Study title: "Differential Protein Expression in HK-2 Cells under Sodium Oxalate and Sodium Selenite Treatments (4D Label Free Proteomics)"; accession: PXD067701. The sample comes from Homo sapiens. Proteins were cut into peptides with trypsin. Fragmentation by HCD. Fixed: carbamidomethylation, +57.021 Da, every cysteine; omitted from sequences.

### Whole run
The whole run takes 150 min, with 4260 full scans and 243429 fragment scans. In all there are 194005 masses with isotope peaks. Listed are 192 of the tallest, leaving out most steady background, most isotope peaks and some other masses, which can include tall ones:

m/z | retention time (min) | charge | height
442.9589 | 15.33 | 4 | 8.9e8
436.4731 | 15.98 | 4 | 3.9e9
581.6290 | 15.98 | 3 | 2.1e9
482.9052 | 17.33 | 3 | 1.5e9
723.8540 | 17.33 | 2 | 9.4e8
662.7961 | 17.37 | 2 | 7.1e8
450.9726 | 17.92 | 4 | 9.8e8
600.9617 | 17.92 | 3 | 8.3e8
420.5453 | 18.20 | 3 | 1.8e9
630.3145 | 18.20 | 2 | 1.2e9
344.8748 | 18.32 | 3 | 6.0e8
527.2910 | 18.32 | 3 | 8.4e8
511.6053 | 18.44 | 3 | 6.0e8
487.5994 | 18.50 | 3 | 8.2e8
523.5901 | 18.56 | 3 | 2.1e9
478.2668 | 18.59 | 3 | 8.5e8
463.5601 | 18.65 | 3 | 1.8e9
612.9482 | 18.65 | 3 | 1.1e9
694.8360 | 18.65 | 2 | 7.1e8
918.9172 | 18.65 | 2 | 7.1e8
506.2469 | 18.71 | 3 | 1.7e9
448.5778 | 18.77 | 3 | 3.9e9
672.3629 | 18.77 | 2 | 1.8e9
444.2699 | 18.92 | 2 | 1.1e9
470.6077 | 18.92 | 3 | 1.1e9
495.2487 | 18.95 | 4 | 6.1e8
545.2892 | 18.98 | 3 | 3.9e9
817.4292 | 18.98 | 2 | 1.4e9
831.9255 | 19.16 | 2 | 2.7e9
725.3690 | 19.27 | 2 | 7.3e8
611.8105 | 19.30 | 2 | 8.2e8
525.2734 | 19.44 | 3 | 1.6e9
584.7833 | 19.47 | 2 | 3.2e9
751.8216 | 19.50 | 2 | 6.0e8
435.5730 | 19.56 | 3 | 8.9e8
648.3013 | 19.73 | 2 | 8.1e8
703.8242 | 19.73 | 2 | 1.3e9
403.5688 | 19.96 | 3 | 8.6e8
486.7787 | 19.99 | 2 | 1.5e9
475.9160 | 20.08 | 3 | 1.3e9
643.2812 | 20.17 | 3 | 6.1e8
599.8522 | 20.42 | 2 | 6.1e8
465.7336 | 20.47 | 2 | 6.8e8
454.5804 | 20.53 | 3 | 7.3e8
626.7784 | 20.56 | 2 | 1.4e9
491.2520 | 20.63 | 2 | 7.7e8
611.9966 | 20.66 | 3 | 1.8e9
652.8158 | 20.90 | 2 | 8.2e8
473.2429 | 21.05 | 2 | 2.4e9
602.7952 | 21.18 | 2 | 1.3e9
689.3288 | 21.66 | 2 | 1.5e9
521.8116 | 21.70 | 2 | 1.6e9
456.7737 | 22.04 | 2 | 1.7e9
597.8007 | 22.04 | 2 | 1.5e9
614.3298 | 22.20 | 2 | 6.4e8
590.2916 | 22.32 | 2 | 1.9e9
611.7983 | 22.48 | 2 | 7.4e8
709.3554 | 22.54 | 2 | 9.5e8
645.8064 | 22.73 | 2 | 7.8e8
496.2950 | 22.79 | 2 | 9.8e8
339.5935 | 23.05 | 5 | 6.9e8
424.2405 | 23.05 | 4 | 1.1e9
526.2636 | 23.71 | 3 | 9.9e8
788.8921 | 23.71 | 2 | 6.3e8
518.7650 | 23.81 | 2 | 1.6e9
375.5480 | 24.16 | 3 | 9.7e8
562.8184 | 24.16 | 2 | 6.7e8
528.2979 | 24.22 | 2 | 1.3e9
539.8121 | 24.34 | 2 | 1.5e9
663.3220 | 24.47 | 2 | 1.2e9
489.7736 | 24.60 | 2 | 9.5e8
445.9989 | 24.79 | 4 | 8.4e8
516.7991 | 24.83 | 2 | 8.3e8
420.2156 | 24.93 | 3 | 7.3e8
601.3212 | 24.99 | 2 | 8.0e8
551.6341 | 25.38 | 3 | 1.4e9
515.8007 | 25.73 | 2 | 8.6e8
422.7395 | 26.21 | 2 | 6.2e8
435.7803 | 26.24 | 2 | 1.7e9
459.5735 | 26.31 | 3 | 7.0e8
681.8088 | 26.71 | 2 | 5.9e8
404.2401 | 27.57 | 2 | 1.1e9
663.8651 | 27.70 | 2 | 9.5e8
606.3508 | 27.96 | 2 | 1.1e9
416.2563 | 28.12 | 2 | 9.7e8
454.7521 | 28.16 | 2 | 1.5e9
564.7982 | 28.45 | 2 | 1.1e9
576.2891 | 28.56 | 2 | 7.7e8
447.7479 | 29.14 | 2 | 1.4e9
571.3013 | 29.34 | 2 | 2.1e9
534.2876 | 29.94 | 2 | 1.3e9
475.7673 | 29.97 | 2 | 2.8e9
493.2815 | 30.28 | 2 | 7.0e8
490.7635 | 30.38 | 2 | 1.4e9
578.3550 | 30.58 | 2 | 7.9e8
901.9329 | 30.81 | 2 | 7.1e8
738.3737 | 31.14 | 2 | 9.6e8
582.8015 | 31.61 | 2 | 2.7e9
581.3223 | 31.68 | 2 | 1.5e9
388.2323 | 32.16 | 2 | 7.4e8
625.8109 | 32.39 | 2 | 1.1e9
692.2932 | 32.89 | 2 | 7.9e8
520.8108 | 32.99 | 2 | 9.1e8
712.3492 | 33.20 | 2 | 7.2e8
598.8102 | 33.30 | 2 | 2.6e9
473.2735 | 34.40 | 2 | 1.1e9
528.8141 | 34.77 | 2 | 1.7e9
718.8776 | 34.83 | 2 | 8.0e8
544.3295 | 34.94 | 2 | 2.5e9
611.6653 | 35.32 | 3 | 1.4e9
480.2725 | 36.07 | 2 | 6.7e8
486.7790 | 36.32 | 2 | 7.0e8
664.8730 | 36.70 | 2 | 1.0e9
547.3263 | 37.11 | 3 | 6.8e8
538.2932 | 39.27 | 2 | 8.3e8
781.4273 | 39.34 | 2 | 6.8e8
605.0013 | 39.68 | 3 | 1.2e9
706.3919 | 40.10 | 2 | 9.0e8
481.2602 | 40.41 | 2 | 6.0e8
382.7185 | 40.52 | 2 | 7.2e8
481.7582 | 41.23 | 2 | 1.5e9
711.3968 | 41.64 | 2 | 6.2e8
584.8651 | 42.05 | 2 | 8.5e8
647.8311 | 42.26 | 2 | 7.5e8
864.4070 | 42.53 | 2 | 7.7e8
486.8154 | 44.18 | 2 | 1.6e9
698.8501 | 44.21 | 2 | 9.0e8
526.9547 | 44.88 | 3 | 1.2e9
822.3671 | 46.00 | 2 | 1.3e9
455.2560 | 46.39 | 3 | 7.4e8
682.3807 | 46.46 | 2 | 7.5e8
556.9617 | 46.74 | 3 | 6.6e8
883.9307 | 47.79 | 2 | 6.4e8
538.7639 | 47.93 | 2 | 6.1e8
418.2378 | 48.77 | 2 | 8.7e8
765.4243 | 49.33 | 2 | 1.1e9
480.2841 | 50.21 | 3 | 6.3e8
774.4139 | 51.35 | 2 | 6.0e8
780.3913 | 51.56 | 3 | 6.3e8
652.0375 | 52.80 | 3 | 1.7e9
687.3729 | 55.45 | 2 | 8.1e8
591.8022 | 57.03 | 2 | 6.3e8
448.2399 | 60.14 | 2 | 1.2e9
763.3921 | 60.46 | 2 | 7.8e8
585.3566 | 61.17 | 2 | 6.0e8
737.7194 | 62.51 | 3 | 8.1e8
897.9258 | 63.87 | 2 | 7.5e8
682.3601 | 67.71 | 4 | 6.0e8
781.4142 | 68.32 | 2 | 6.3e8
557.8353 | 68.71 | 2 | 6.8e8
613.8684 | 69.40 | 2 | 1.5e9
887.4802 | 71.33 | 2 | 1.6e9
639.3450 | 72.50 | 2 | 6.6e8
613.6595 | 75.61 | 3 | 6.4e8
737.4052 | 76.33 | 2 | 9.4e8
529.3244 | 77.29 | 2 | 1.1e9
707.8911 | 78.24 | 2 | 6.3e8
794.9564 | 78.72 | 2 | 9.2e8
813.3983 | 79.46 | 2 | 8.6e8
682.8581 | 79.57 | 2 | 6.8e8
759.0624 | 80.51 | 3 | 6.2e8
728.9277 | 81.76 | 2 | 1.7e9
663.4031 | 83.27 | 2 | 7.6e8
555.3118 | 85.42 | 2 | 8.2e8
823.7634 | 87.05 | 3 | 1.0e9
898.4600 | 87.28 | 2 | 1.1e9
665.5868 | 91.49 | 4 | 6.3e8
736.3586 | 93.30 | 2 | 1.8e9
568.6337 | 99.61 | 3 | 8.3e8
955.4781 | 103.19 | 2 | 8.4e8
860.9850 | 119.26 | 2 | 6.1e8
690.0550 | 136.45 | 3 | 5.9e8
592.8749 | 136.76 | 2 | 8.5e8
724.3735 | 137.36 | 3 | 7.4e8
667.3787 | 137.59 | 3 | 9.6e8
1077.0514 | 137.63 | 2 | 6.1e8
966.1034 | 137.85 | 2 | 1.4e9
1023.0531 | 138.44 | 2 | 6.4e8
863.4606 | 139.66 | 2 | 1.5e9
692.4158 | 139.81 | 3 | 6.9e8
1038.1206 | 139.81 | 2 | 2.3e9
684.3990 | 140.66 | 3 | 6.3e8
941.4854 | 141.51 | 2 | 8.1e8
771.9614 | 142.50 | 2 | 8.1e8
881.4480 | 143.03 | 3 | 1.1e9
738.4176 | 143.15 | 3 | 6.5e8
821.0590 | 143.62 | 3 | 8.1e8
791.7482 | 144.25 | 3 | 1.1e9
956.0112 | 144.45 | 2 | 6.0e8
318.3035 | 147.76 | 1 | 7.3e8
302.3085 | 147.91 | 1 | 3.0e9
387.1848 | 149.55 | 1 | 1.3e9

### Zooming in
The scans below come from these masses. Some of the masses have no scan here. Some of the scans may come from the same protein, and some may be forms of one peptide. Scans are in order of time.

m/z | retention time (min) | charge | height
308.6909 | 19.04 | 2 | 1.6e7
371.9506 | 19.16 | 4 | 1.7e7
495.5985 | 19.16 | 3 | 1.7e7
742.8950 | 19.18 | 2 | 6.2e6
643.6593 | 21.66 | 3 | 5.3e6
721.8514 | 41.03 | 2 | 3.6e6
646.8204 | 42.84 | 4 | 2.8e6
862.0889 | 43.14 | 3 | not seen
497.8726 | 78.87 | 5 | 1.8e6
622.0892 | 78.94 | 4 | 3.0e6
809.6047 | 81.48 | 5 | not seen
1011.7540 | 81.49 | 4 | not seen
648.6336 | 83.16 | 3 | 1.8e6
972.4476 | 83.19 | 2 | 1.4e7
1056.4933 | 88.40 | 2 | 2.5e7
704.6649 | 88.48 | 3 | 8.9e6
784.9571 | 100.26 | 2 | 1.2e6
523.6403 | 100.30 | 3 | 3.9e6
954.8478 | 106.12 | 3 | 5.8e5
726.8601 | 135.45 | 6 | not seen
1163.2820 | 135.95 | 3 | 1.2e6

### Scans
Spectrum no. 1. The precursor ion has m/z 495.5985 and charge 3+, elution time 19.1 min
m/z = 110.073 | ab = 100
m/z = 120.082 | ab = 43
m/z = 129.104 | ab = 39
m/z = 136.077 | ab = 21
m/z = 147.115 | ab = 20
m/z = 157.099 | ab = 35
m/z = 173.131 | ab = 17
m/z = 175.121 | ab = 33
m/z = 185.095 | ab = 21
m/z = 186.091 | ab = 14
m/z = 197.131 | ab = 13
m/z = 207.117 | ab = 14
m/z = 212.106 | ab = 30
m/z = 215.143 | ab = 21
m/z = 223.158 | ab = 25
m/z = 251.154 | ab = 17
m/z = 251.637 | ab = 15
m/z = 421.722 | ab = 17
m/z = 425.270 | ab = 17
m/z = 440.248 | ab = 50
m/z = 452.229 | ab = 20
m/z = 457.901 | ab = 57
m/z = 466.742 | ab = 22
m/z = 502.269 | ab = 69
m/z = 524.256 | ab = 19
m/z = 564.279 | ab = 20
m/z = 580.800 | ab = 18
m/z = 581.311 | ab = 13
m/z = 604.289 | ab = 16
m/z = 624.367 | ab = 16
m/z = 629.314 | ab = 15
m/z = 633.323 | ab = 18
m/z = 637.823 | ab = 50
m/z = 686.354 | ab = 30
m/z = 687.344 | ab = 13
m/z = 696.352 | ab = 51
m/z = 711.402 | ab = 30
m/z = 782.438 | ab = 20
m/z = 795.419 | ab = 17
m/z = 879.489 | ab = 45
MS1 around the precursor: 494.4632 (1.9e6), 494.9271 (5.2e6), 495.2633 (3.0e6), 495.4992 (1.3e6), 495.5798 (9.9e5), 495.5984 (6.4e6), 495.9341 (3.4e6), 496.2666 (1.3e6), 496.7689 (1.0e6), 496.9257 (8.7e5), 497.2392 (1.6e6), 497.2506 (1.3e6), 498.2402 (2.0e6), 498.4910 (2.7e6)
Assignments: 175.121: y1 +R, 502.269: y4 +PTE, 251.637: y4^2, 696.352: y6 +GH, 795.419: y7 +V, 466.742: y8^2 +H, 524.256: y9^2 +D, 580.800: y10^2 +L, 637.823: y11^2 +N, 686.354: y12^2 +P, 457.901: y12^3, 629.314: y11-17^2, 110.073: imm. H
Interpretation: LPNLDHVGHPTER
How sure: firm
Competing matches: none
From: NADH-cytochrome b5 reductase 3 (CYB5R3, P00387)

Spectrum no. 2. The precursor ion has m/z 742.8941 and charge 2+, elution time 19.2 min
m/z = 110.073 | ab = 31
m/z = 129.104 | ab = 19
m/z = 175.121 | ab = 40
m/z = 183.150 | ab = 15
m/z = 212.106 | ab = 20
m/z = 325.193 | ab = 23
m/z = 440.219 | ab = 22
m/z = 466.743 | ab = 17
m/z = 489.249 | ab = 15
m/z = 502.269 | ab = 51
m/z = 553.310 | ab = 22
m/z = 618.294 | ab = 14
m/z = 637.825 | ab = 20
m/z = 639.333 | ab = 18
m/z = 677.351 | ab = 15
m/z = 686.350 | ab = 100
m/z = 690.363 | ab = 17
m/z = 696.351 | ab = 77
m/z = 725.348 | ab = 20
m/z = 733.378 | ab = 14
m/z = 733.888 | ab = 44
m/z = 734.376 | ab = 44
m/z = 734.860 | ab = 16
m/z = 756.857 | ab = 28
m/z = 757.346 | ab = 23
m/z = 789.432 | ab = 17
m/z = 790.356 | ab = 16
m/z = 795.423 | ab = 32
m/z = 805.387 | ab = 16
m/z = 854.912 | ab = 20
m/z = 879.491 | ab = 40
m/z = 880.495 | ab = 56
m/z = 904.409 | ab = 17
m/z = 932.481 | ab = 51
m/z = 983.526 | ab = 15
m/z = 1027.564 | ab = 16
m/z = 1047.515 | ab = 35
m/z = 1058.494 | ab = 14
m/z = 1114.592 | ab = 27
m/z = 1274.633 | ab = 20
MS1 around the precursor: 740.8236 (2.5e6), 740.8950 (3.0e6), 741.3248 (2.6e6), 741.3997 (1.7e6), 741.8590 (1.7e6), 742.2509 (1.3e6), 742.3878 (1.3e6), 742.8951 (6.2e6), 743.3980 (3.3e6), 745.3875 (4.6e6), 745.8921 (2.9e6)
The same neutral mass as scan 1, in a different charge state and at about the same time. The peaks in common include scan 1's y1, y4, y6, y7, y8^2, y11^2 and y12^2.
Assignments: 175.121: y1 +R, 502.269: y4 +PTE, 639.333: y5 +H, 696.351: y6 +G, 795.423: y7 +V, 932.481: y8 +H, 466.743: y8^2, 1047.515: y9 +D, 1274.633: y11 +NL, 637.825: y11^2, 686.350: y12^2 +P, 325.193: b3 +LPN, 553.310: b5 +LD, 690.363: b6 +H, 789.432: b7 +V, 983.526: b9 +GH, 677.351: y12-18^2, 183.150: a2, 733.888: prec-18^2, 734.376: prec-17^2, 212.106: int PN, 440.219: int PNLD, 110.073: imm. H
Interpretation: LPNLDHVGHPTER
How sure: firm
Competing matches: none
From: NADH-cytochrome b5 reductase 3 (CYB5R3, P00387)

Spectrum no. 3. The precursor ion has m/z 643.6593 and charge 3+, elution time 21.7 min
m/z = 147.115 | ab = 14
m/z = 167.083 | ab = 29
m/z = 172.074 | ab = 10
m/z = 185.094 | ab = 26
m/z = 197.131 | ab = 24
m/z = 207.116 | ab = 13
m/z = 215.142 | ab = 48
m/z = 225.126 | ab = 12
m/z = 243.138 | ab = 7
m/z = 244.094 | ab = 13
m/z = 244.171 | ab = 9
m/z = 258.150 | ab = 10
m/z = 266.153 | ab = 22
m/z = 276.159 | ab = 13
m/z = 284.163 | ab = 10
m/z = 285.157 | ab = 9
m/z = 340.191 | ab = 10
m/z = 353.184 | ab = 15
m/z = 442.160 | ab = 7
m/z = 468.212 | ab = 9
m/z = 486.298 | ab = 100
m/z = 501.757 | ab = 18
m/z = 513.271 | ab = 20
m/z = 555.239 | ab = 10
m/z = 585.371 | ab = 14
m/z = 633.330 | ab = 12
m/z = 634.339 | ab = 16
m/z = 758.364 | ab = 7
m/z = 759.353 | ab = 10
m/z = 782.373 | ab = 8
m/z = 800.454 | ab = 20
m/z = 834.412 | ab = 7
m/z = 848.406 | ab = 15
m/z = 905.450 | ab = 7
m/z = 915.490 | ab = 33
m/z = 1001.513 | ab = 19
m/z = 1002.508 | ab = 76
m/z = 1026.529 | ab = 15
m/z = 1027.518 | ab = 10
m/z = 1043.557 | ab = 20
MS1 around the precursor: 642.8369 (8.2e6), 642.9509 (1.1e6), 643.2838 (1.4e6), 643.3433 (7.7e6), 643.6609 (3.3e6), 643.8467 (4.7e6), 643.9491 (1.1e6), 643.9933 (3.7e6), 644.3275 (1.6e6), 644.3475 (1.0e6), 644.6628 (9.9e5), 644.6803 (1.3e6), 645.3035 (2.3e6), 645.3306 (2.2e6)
Assignments: 147.115: y1 +K, 276.159: y2 +E, 848.406: y7, 172.074: b2 +GN, 285.157: b3 +L, 258.150: y2-18
Interpretation: GNLLHFPSSQGEEEKEK
How sure: good
Competing matches: none
From: TP53-binding protein 1 (TP53BP1, Q12888)

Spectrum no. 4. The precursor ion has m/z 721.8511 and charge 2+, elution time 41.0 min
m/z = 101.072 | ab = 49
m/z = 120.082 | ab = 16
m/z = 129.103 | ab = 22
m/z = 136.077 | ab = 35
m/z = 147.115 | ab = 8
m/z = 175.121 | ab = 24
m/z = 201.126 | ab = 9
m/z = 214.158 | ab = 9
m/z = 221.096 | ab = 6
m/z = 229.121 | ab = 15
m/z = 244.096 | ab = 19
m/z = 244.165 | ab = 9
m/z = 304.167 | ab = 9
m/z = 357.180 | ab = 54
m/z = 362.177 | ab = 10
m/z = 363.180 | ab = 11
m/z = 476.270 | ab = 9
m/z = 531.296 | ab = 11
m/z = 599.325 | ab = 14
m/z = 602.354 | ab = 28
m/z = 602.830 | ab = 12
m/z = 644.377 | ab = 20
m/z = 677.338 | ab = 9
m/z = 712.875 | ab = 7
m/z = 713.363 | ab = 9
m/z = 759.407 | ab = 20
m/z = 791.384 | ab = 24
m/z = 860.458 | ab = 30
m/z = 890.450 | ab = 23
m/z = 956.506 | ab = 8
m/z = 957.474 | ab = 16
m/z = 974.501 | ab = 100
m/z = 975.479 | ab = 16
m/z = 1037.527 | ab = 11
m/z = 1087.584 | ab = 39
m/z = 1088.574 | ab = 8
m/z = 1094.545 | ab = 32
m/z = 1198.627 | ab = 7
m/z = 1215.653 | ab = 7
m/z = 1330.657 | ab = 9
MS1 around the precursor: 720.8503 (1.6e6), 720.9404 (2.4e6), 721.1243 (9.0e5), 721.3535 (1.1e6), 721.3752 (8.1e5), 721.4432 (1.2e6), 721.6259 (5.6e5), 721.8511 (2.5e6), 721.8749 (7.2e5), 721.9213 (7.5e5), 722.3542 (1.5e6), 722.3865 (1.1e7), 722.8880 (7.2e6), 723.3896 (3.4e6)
Assignments: 175.121: y1 +R, 677.338: y5, 791.384: y6 +N, 890.450: y7 +V, 1037.527: y8 +F, 1094.545: y9 +G, 221.096: b2 +YG, 304.167: int GFV, 101.072: imm. Q, 120.082: imm. F, 136.077: imm. Y
Interpretation: YGQGFVNEEMIR
How sure: firm
Competing matches: none
From: NADH-cytochrome b5 reductase 3 (CYB5R3, P00387)

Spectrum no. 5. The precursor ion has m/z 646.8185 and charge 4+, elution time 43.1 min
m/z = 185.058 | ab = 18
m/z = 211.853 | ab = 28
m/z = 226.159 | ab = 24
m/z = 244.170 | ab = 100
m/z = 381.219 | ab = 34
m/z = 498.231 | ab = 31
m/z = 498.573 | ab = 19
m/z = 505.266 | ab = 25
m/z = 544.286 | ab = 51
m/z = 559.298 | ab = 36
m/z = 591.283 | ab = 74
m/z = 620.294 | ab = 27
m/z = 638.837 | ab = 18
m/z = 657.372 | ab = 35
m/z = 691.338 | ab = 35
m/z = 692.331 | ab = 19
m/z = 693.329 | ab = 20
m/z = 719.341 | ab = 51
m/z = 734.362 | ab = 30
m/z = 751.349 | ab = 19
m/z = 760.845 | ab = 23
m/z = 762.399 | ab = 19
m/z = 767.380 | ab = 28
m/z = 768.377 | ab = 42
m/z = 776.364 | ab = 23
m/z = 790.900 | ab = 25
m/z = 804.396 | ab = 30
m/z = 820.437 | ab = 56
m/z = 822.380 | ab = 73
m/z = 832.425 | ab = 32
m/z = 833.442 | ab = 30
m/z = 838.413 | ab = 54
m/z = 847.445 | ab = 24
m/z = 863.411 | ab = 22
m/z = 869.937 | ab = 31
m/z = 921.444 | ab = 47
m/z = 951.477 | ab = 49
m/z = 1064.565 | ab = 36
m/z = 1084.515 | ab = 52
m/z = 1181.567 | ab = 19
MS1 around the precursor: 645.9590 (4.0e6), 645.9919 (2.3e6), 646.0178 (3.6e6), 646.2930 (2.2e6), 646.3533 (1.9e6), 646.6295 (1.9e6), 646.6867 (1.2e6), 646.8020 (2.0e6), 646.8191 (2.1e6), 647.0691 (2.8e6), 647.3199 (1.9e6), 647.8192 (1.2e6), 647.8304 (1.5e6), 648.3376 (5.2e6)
Assignments: 505.266: y4, 620.294: y5 +N[Deamidated], 691.338: y6 +A, 951.477: y8 +LF, 1064.565: y9 +L, 838.413: y21^3, 559.298: b5, 760.845: b13^2
Interpretation: AIMKDPDDHTVCHLLFAN[Deamidated]QTEK
How sure: good
Competing matches: none
From: NADH-cytochrome b5 reductase 3 (CYB5R3, P00387)

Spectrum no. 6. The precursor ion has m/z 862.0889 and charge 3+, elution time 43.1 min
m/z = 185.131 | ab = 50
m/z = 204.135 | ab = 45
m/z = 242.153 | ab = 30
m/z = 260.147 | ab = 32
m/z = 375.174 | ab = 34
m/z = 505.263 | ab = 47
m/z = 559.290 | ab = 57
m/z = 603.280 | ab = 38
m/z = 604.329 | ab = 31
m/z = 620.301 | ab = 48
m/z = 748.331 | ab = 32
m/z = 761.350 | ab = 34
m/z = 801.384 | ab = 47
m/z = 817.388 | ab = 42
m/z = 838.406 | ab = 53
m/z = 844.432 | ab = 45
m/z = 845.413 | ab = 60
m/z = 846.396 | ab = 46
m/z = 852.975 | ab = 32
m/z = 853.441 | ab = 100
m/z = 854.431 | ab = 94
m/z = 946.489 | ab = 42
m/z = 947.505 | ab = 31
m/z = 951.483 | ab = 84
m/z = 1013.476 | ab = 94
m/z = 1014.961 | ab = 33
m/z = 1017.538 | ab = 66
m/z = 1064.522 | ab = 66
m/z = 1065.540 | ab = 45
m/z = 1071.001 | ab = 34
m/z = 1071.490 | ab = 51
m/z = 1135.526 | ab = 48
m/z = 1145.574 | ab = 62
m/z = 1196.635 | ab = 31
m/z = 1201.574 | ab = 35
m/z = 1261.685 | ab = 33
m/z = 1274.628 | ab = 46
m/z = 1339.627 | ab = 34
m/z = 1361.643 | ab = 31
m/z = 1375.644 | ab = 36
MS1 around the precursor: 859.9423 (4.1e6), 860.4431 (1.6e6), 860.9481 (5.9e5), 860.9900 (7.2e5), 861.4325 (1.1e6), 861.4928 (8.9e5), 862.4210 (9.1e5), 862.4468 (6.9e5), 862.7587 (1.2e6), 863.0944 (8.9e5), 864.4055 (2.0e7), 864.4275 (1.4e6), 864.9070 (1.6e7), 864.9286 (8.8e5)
Same neutral mass as scan 5, at another charge and at about the same time. Recurring here: scan 5's b5, y4, y5 and y8.
Assignments: 505.263: y4, 620.301: y5 +N[Deamidated], 838.406: y7 +FA, 951.483: y8 +L, 1361.643: y11 +CHL, 1013.476: y17^2, 1071.001: y18^2 +D, 185.131: b2 +AI, 559.290: b5 +MKD, 817.388: b14^2, 603.280: b11-18^2, 375.174: int MKD
Interpretation: AIMKDPDDHTVCHLLFAN[Deamidated]QTEK
How sure: good
Competing matches: none
From: NADH-cytochrome b5 reductase 3 (CYB5R3, P00387)

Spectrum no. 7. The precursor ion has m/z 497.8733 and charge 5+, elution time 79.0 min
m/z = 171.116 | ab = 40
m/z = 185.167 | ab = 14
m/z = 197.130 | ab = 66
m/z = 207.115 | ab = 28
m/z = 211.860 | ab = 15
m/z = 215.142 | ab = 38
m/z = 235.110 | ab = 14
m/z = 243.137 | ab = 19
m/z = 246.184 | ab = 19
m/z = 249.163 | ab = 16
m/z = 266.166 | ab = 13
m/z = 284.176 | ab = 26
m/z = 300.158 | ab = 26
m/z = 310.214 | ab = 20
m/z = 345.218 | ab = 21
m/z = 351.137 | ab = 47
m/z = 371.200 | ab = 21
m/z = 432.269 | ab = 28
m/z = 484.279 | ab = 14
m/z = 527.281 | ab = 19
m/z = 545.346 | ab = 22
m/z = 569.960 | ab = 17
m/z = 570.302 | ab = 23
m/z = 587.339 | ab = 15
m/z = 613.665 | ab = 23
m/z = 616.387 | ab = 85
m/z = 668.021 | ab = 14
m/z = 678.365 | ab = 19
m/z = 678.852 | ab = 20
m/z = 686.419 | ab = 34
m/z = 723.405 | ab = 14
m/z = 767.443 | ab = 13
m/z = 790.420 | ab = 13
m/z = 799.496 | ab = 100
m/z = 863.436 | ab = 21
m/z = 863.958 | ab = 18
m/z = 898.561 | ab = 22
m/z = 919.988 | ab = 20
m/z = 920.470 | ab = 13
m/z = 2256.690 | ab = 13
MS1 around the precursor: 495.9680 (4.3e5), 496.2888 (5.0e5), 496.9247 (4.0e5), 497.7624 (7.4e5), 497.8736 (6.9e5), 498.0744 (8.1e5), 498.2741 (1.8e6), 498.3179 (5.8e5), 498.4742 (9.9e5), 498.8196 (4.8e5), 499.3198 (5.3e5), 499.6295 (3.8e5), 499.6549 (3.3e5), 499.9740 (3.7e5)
Assignments: 284.176: y2 +HK, 767.443: y6, 678.365: y11^2, 863.436: y14^2 +EQL, 919.988: y15^2 +L, 613.665: y15^3, 668.021: y16^3 +Y, 171.116: b2 +GI, 300.158: b3 +E, 484.279: b5 +LA, 266.166: y2-18, 790.420: y13-17^2
Interpretation: GIELAYLEQLHGQHEAWLIHK
How sure: good
Competing matches: none
From: Deoxyguanosine kinase, mitochondrial (DGUOK, Q16854)

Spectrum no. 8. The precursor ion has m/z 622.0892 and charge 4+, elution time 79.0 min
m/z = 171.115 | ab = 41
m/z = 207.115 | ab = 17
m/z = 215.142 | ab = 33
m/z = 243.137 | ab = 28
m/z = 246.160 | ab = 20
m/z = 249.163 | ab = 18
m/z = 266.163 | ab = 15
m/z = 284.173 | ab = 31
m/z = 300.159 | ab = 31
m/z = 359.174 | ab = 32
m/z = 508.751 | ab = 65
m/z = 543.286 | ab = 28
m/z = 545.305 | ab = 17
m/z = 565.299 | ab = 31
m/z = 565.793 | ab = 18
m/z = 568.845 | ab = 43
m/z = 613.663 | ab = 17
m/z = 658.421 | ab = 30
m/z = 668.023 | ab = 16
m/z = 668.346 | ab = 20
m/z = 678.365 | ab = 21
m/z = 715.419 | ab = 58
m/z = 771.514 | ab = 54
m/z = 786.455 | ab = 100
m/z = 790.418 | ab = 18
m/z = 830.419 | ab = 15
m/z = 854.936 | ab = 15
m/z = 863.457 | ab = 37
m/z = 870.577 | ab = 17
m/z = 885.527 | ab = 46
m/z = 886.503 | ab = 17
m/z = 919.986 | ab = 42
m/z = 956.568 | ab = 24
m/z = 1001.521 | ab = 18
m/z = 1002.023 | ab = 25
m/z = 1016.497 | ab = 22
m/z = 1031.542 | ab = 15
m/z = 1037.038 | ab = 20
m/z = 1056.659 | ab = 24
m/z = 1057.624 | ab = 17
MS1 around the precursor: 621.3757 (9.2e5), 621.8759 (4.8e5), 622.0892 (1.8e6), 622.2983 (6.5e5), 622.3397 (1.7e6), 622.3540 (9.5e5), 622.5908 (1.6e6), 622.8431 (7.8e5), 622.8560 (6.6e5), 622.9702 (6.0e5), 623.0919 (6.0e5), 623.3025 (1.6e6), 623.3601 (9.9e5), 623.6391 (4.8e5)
Same neutral mass as scan 7, at another charge and at about the same time. Shared peaks include that scan's b2, b3, y2, y11^2, y15^2, y15^3 and y16^3.
Assignments: 284.173: y2 +HK, 678.365: y11^2, 863.457: y14^2 +EQL, 919.986: y15^2 +L, 613.663: y15^3, 1001.521: y16^2 +Y, 668.023: y16^3, 1037.038: y17^2 +A, 171.115: b2 +GI, 300.159: b3 +E, 266.163: y2-18, 790.418: y13-17^2, 854.936: y14-17^2, 1002.023: y16^2 iso1
Interpretation: GIELAYLEQLHGQHEAWLIHK
How sure: good
Competing matches: none
From: Deoxyguanosine kinase, mitochondrial (DGUOK, Q16854)

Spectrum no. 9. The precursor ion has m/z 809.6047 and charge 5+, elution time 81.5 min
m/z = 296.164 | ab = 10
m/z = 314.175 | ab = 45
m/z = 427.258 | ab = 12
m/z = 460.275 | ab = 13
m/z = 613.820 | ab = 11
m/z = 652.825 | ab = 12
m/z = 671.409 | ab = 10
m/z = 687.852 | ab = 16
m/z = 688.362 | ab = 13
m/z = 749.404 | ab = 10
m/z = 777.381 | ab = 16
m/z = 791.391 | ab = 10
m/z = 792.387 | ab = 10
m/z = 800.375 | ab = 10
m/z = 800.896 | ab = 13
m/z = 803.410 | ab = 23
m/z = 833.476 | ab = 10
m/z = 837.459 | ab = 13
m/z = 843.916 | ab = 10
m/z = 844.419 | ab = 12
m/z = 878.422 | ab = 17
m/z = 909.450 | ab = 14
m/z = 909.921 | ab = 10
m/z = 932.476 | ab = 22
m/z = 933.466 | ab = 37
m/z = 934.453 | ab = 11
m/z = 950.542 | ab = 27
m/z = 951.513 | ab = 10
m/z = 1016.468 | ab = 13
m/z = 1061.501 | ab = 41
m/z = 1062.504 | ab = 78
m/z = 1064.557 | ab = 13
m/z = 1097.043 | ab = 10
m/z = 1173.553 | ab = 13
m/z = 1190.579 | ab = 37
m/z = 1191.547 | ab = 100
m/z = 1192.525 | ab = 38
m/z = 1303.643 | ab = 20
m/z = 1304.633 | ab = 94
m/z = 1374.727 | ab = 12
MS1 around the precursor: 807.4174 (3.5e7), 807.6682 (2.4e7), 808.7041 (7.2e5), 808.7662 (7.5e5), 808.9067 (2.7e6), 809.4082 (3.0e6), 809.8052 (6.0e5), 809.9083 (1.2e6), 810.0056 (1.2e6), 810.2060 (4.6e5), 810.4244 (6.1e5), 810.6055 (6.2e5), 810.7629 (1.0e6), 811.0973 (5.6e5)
Assignments: 671.409: y7, 800.375: y15^2, 843.916: y16^2 +S, 1016.468: y19^2 +DVM, 1061.501: y30^3, 749.404: b7, 613.820: b11^2, 791.391: y15-18^2, 844.419: y16^2 iso1
Interpretation: RHSTPIGISNYPESTIATSDVMSESMVETHDPILGSGK
How sure: tentative
Competing matches: none
From: TP53-binding protein 1 (TP53BP1, Q12888), if the peptide is right

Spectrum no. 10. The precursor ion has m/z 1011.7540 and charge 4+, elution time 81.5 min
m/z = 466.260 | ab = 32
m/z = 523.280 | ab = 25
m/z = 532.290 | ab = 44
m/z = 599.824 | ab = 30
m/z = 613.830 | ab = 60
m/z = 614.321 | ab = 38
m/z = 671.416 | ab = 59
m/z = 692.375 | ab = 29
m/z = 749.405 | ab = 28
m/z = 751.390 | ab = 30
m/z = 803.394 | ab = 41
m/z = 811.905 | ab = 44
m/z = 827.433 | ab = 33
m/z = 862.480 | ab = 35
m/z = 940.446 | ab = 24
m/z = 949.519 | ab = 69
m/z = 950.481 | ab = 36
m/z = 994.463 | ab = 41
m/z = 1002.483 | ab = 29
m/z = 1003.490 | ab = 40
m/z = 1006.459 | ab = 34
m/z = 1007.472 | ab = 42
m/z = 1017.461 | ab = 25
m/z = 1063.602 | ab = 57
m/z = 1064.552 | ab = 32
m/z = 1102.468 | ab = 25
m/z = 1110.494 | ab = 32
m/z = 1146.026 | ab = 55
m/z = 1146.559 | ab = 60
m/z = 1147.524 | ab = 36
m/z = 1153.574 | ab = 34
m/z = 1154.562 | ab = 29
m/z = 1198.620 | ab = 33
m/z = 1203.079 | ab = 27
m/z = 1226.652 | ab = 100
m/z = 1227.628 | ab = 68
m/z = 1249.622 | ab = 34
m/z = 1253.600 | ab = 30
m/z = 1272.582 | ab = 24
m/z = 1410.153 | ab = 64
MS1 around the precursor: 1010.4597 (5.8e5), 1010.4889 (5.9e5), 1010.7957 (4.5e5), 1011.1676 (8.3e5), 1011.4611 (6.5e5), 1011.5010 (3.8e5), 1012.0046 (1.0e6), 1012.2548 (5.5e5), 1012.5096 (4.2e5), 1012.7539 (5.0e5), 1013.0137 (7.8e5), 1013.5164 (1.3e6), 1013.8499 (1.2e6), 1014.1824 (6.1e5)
Assignments: 671.416: y7, 1153.574: y11, 1110.494: y21^2, 1146.026: y22^2 +A, 994.463: y28^3, 692.375: b6, 749.405: b7 +G, 862.480: b8 +I, 949.519: b9 +S, 532.290: b10^2 +N, 1226.652: b11 +Y, 1007.472: b28^3, 466.260: b9-18^2, 523.280: b10-18^2, 811.905: b15-18^2
Interpretation: RHSTPIGISNYPESTIATSDVMSESMVETHDPILGSGK
How sure: good
Competing matches: none
From: TP53-binding protein 1 (TP53BP1, Q12888)

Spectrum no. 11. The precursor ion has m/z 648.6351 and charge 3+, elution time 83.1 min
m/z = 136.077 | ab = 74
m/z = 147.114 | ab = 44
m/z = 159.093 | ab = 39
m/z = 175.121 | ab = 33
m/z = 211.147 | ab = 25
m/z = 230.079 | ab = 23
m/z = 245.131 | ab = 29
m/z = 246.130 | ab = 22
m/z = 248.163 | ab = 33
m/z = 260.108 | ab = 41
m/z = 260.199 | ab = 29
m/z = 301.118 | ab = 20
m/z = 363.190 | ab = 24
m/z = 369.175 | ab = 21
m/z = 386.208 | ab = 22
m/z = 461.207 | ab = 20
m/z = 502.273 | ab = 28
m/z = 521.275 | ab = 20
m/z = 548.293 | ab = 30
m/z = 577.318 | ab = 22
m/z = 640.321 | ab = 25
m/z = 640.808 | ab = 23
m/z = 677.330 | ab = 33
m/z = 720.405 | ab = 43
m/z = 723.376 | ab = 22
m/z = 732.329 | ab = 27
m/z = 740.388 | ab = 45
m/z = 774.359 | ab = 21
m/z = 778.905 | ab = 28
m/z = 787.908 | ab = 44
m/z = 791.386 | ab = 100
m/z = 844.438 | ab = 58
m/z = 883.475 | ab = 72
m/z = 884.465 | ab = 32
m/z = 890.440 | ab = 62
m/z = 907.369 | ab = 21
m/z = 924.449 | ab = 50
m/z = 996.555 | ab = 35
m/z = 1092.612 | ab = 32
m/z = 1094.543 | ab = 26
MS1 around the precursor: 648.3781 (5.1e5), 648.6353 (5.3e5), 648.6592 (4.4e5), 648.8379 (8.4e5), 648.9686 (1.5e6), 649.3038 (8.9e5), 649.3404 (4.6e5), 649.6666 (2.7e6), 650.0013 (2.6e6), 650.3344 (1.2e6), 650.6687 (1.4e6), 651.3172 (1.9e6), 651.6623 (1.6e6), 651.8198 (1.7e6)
Compared with scan 4, the neutral mass is about 501.20 Da heavier. Shared peaks include scan 4's y1, y5, y6, y7 and y9.
Assignments: 175.121: y1 +R, 548.293: y4 +EMI, 677.330: y5 +E, 791.386: y6 +N, 890.440: y7 +V, 1094.543: y9 +GF, 640.321: y11^2 +GQ, 907.369: b8, 774.359: y6-17, 136.077: imm. Y, 159.093: imm. W
Interpretation: EAWDYGQGFVNEEMIR
How sure: firm
Competing matches: none
From: NADH-cytochrome b5 reductase 3 (CYB5R3, P00387)

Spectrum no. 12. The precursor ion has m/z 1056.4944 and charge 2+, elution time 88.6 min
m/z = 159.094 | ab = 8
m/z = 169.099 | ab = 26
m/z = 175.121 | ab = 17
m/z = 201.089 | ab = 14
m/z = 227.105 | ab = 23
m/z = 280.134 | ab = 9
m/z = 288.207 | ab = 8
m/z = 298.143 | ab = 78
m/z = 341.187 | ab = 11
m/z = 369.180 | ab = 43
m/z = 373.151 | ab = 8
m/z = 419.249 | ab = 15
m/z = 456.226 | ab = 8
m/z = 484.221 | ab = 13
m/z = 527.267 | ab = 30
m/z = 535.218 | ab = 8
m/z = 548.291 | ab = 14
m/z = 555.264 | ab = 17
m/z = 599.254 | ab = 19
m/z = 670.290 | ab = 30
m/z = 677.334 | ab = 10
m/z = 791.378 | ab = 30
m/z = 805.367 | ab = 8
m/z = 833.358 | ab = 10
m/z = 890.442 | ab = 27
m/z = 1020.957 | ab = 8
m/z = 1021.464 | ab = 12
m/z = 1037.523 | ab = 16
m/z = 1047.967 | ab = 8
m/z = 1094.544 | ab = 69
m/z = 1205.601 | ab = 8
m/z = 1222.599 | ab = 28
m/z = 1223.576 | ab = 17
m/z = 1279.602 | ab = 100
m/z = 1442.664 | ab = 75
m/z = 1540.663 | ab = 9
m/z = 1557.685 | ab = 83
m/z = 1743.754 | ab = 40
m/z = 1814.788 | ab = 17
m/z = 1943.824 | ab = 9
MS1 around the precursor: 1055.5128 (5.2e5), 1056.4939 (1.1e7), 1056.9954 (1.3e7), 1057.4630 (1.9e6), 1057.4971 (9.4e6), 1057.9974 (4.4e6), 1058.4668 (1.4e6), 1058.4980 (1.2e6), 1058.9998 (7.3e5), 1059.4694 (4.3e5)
Relative to scan 11, this peptide measures about 168.09 Da heavier. Shared peaks include scan 11's y1, y4, y5, y6, y7 and y9.
Assignments: 175.121: y1 +R, 288.207: y2 +I, 419.249: y3 +M, 548.291: y4 +E, 677.334: y5 +E, 791.378: y6 +N, 890.442: y7 +V, 1037.523: y8 +F, 1094.544: y9 +G, 1222.599: y10 +Q, 1279.602: y11 +G, 1442.664: y12 +Y, 1557.685: y13 +D, 1743.754: y14 +W, 1814.788: y15 +A, 1943.824: y16 +E, 1020.957: y17^2 +P, 169.099: b2 +AP, 298.143: b3 +E, 369.180: b4 +A, 555.264: b5 +W, 670.290: b6 +D, 833.358: b7 +Y, 1540.663: y13-17, 280.134: b3-18, 341.187: a4, 527.267: a5, 1047.967: prec-17^2, 201.089: int EA, 227.105: int PE, 373.151: int AWD, 484.221: int PEAW, 599.254: int PEAWD, 159.094: imm. W, 1021.464: y17^2 iso1
Interpretation: APEAWDYGQGFVNEEMIR
How sure: firm
Competing matches: none
From: NADH-cytochrome b5 reductase 3 (CYB5R3, P00387)

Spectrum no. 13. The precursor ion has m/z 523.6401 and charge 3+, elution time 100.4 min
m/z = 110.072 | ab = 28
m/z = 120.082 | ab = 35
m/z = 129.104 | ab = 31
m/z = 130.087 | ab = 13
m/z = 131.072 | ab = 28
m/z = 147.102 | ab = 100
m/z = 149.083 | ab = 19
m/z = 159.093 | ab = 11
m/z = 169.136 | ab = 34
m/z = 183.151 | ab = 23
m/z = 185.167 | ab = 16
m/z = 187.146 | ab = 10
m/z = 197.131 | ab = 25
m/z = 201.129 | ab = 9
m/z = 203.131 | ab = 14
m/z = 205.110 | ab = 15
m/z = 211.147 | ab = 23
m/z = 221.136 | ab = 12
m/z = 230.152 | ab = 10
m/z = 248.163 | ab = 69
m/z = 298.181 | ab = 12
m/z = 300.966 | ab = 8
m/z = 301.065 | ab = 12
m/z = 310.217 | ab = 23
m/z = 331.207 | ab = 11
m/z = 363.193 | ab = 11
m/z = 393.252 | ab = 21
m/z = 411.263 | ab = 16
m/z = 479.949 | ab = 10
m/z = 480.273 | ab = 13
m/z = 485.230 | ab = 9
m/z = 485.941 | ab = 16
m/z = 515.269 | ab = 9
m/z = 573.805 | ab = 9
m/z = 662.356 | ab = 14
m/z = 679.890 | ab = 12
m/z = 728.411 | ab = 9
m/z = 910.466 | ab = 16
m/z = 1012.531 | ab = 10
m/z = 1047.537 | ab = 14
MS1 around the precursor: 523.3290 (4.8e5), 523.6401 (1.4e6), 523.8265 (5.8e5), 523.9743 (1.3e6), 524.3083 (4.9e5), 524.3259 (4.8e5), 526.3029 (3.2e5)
Assignments: 248.163: y2 +TK, 363.193: y3 +D, 662.356: y5 +WI, 910.466: y7 +TF, 1047.537: y8 +H, 573.805: y9^2 +V, 679.890: y11^2 +VL, 728.411: y12^2 +P, 485.941: y12^3, 211.147: b2 +LP, 310.217: b3 +V, 129.104: y1-18, 130.087: y1-17, 230.152: y2-18, 515.269: y8-18^2, 183.151: a2, 169.136: int PV-28, 197.131: int PV, 110.072: imm. H, 120.082: imm. F, 159.093: imm. W
Interpretation: LPVLVHTFWIDTK
How sure: firm
Competing matches: none
From: Metaxin-1 (MTX1, Q13505)

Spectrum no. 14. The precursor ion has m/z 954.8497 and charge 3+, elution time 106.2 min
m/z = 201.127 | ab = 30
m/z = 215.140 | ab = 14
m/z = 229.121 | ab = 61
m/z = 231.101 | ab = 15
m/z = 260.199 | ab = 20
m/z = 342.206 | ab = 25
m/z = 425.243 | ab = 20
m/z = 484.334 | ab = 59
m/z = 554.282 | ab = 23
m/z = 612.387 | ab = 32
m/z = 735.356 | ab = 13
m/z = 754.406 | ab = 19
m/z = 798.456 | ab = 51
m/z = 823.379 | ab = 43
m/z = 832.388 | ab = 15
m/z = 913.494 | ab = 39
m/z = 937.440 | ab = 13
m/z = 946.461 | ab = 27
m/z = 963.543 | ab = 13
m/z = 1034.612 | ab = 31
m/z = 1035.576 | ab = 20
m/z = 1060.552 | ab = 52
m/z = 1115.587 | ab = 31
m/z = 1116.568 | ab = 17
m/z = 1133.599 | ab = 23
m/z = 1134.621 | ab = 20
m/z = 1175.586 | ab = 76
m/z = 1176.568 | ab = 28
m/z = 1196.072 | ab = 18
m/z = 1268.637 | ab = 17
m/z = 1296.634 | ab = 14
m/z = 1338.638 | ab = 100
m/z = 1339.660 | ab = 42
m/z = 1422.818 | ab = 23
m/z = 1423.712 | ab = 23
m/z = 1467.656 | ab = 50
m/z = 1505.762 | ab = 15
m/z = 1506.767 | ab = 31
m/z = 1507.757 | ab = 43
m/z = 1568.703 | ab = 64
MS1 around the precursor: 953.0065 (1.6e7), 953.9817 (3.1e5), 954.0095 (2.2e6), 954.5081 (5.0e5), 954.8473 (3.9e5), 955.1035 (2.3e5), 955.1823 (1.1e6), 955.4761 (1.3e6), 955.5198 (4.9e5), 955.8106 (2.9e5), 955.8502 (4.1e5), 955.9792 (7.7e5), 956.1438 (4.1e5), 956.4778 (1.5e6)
Assignments: 260.199: y2 +IK, 754.406: b7, 1115.587: b10 +PYT, 1196.072: b22^2
Interpretation: DGNLVVRPYTPISSDDDKGFVDLVIK
How sure: tentative
Competing matches: none
From: NADH-cytochrome b5 reductase 3 (CYB5R3, P00387), if the peptide is right

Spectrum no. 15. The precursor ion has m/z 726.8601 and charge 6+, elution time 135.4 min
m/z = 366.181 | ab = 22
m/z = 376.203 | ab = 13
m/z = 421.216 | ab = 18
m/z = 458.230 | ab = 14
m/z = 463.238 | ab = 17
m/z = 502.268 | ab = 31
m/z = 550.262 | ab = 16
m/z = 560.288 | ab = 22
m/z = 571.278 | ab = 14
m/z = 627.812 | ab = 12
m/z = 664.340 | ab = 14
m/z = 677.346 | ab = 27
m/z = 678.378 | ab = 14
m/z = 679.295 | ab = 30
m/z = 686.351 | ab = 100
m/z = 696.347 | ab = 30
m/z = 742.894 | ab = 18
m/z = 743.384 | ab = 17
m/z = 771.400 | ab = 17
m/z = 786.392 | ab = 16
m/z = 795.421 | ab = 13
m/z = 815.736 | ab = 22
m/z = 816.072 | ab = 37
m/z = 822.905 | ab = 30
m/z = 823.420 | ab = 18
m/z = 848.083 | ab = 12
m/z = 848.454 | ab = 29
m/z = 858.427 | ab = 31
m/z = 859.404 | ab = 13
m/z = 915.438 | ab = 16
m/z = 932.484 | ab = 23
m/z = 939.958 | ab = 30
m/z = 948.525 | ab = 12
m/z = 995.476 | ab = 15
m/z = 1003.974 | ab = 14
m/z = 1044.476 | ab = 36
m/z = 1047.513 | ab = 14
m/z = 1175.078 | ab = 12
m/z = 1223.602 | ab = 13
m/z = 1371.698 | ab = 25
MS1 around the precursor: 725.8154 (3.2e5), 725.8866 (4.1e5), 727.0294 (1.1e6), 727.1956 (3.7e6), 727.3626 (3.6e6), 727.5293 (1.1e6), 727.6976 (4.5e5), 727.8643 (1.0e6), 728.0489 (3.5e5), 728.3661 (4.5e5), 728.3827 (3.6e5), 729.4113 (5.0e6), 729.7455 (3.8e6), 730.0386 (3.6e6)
Compared with scan 1, this peptide measures about 2871.34 Da heavier. Shared peaks include that scan's y4, y6, y7 and y12^2.
Assignments: 502.268: y4, 696.347: y6 +GH, 795.421: y7 +V, 932.484: y8 +H, 1047.513: y9 +D, 1371.698: y12 +PNL, 686.351: y12^2, 742.894: y13^2 +L, 822.905: y14^2 +C, 858.427: y15^2 +A, 939.958: y16^2 +Y, 1003.974: y17^2 +Q, 815.736: y21^3, 848.083: y22^3 +P, 366.181: b3 +DHL, 463.238: b4 +P, 560.288: b5 +P, 786.392: b7 +PE, 915.438: b8 +E, 1044.476: b9 +E, 571.278: b10^2 +P, 627.812: b11^2 +L, 677.346: b12^2 +V, 458.230: y8-17^2, 995.476: y17-17^2, 421.216: int PPPE, 550.262: int PPPEE, 816.072: y21^3 iso1
Interpretation: DHLPPPEEEPLVLMCGPPPMIQYACLPNLDHVGHPTER
How sure: firm
Competing matches: none
From: NADH-cytochrome b5 reductase 3 (CYB5R3, P00387)

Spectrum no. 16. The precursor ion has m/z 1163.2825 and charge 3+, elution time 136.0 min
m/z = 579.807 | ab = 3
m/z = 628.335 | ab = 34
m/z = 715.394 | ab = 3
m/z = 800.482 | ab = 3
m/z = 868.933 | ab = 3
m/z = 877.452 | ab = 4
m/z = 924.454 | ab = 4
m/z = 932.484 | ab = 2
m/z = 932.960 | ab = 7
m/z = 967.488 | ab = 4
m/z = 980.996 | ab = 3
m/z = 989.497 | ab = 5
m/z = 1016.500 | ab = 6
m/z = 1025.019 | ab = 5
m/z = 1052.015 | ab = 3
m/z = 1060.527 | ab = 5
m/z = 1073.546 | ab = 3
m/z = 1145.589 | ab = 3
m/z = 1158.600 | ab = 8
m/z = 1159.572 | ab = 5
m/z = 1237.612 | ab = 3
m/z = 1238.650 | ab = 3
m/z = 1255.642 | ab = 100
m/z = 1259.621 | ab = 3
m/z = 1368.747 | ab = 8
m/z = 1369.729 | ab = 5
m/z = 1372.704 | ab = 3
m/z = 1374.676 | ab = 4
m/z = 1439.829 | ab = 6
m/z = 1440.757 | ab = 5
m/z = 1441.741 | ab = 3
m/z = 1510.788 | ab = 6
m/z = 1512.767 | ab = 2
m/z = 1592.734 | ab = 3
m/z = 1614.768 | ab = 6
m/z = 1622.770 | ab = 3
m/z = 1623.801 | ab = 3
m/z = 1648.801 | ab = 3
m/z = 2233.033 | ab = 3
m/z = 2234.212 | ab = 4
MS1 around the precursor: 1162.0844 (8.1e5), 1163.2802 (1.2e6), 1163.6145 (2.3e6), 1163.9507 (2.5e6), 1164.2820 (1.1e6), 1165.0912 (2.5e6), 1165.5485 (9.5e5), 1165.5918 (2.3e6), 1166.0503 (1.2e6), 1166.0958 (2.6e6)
Assignments: 1158.600: y11, 579.807: y11^2, 1255.642: y12 +P, 628.335: y12^2, 1368.747: y13 +L, 1510.788: y15 +AA, 1259.621: b13, 1372.704: b14 +L, 1622.770: b16 +SY, 868.933: b17^2 +N, 932.960: b18^2 +Q, 989.497: b19^2 +L, 1025.019: b20^2 +A, 1060.527: b21^2 +A, 1237.612: y12-18, 1441.741: b15-18, 924.454: b18-17^2, 980.996: b19-17^2, 1016.500: b20-17^2, 1052.015: b21-17^2, 1648.801: b33-17^2
Interpretation: WGPGGPAGLHTLDLSYNQLAALPPCTGPALSSLR
How sure: good
Competing matches: none
From: Leucine-rich repeat neuronal protein 4 (LRRN4, Q8WUT4)

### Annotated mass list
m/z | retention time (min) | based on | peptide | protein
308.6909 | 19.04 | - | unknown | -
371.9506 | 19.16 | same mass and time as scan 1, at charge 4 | LPNLDHVGHPTER | CYB5R3
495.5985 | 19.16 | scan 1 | LPNLDHVGHPTER | CYB5R3
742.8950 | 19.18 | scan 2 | LPNLDHVGHPTER | CYB5R3
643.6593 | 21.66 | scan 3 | GNLLHFPSSQGEEEKEK | TP53BP1
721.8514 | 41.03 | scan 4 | YGQGFVNEEMIR | CYB5R3
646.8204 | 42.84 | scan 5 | AIMKDPDDHTVCHLLFAN[Deamidated]QTEK | CYB5R3
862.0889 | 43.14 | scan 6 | AIMKDPDDHTVCHLLFAN[Deamidated]QTEK | CYB5R3
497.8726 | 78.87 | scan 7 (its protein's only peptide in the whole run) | GIELAYLEQLHGQHEAWLIHK | DGUOK (rests on one peptide)
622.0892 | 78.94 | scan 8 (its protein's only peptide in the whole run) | GIELAYLEQLHGQHEAWLIHK | DGUOK (rests on one peptide)
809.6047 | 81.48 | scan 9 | RHSTPIGISNYPESTIATSDVMSESMVETHDPILGSGK (uncertain) | TP53BP1, if the peptide is right
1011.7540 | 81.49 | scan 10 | RHSTPIGISNYPESTIATSDVMSESMVETHDPILGSGK | TP53BP1
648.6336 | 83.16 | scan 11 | EAWDYGQGFVNEEMIR | CYB5R3
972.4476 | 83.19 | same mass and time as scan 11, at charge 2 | EAWDYGQGFVNEEMIR | CYB5R3
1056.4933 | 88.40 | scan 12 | APEAWDYGQGFVNEEMIR | CYB5R3
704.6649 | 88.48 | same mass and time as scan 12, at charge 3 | APEAWDYGQGFVNEEMIR | CYB5R3
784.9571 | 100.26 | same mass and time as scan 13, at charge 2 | LPVLVHTFWIDTK | MTX1
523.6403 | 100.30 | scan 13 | LPVLVHTFWIDTK | MTX1
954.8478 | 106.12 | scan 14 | DGNLVVRPYTPISSDDDKGFVDLVIK (only a guess) | CYB5R3, if the peptide is right
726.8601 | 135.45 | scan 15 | DHLPPPEEEPLVLMCGPPPMIQYACLPNLDHVGHPTER | CYB5R3
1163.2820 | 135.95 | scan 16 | WGPGGPAGLHTLDLSYNQLAALPPCTGPALSSLR | LRRN4

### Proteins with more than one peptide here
- Scans 1, 2, 4, 5, 6, 11, 12 and 15: 6 peptides of NADH-cytochrome b5 reductase 3 (CYB5R3, P00387). These scans cover residues 193-214 and 242-297 of its 301 residues. Scan 14 may belong here too.
- Scans 3 and 10: 2 peptides of TP53-binding protein 1 (TP53BP1, Q12888). These scans cover residues 935-972 and 1060-1076 of its 1972 residues. Scan 9 may belong here too.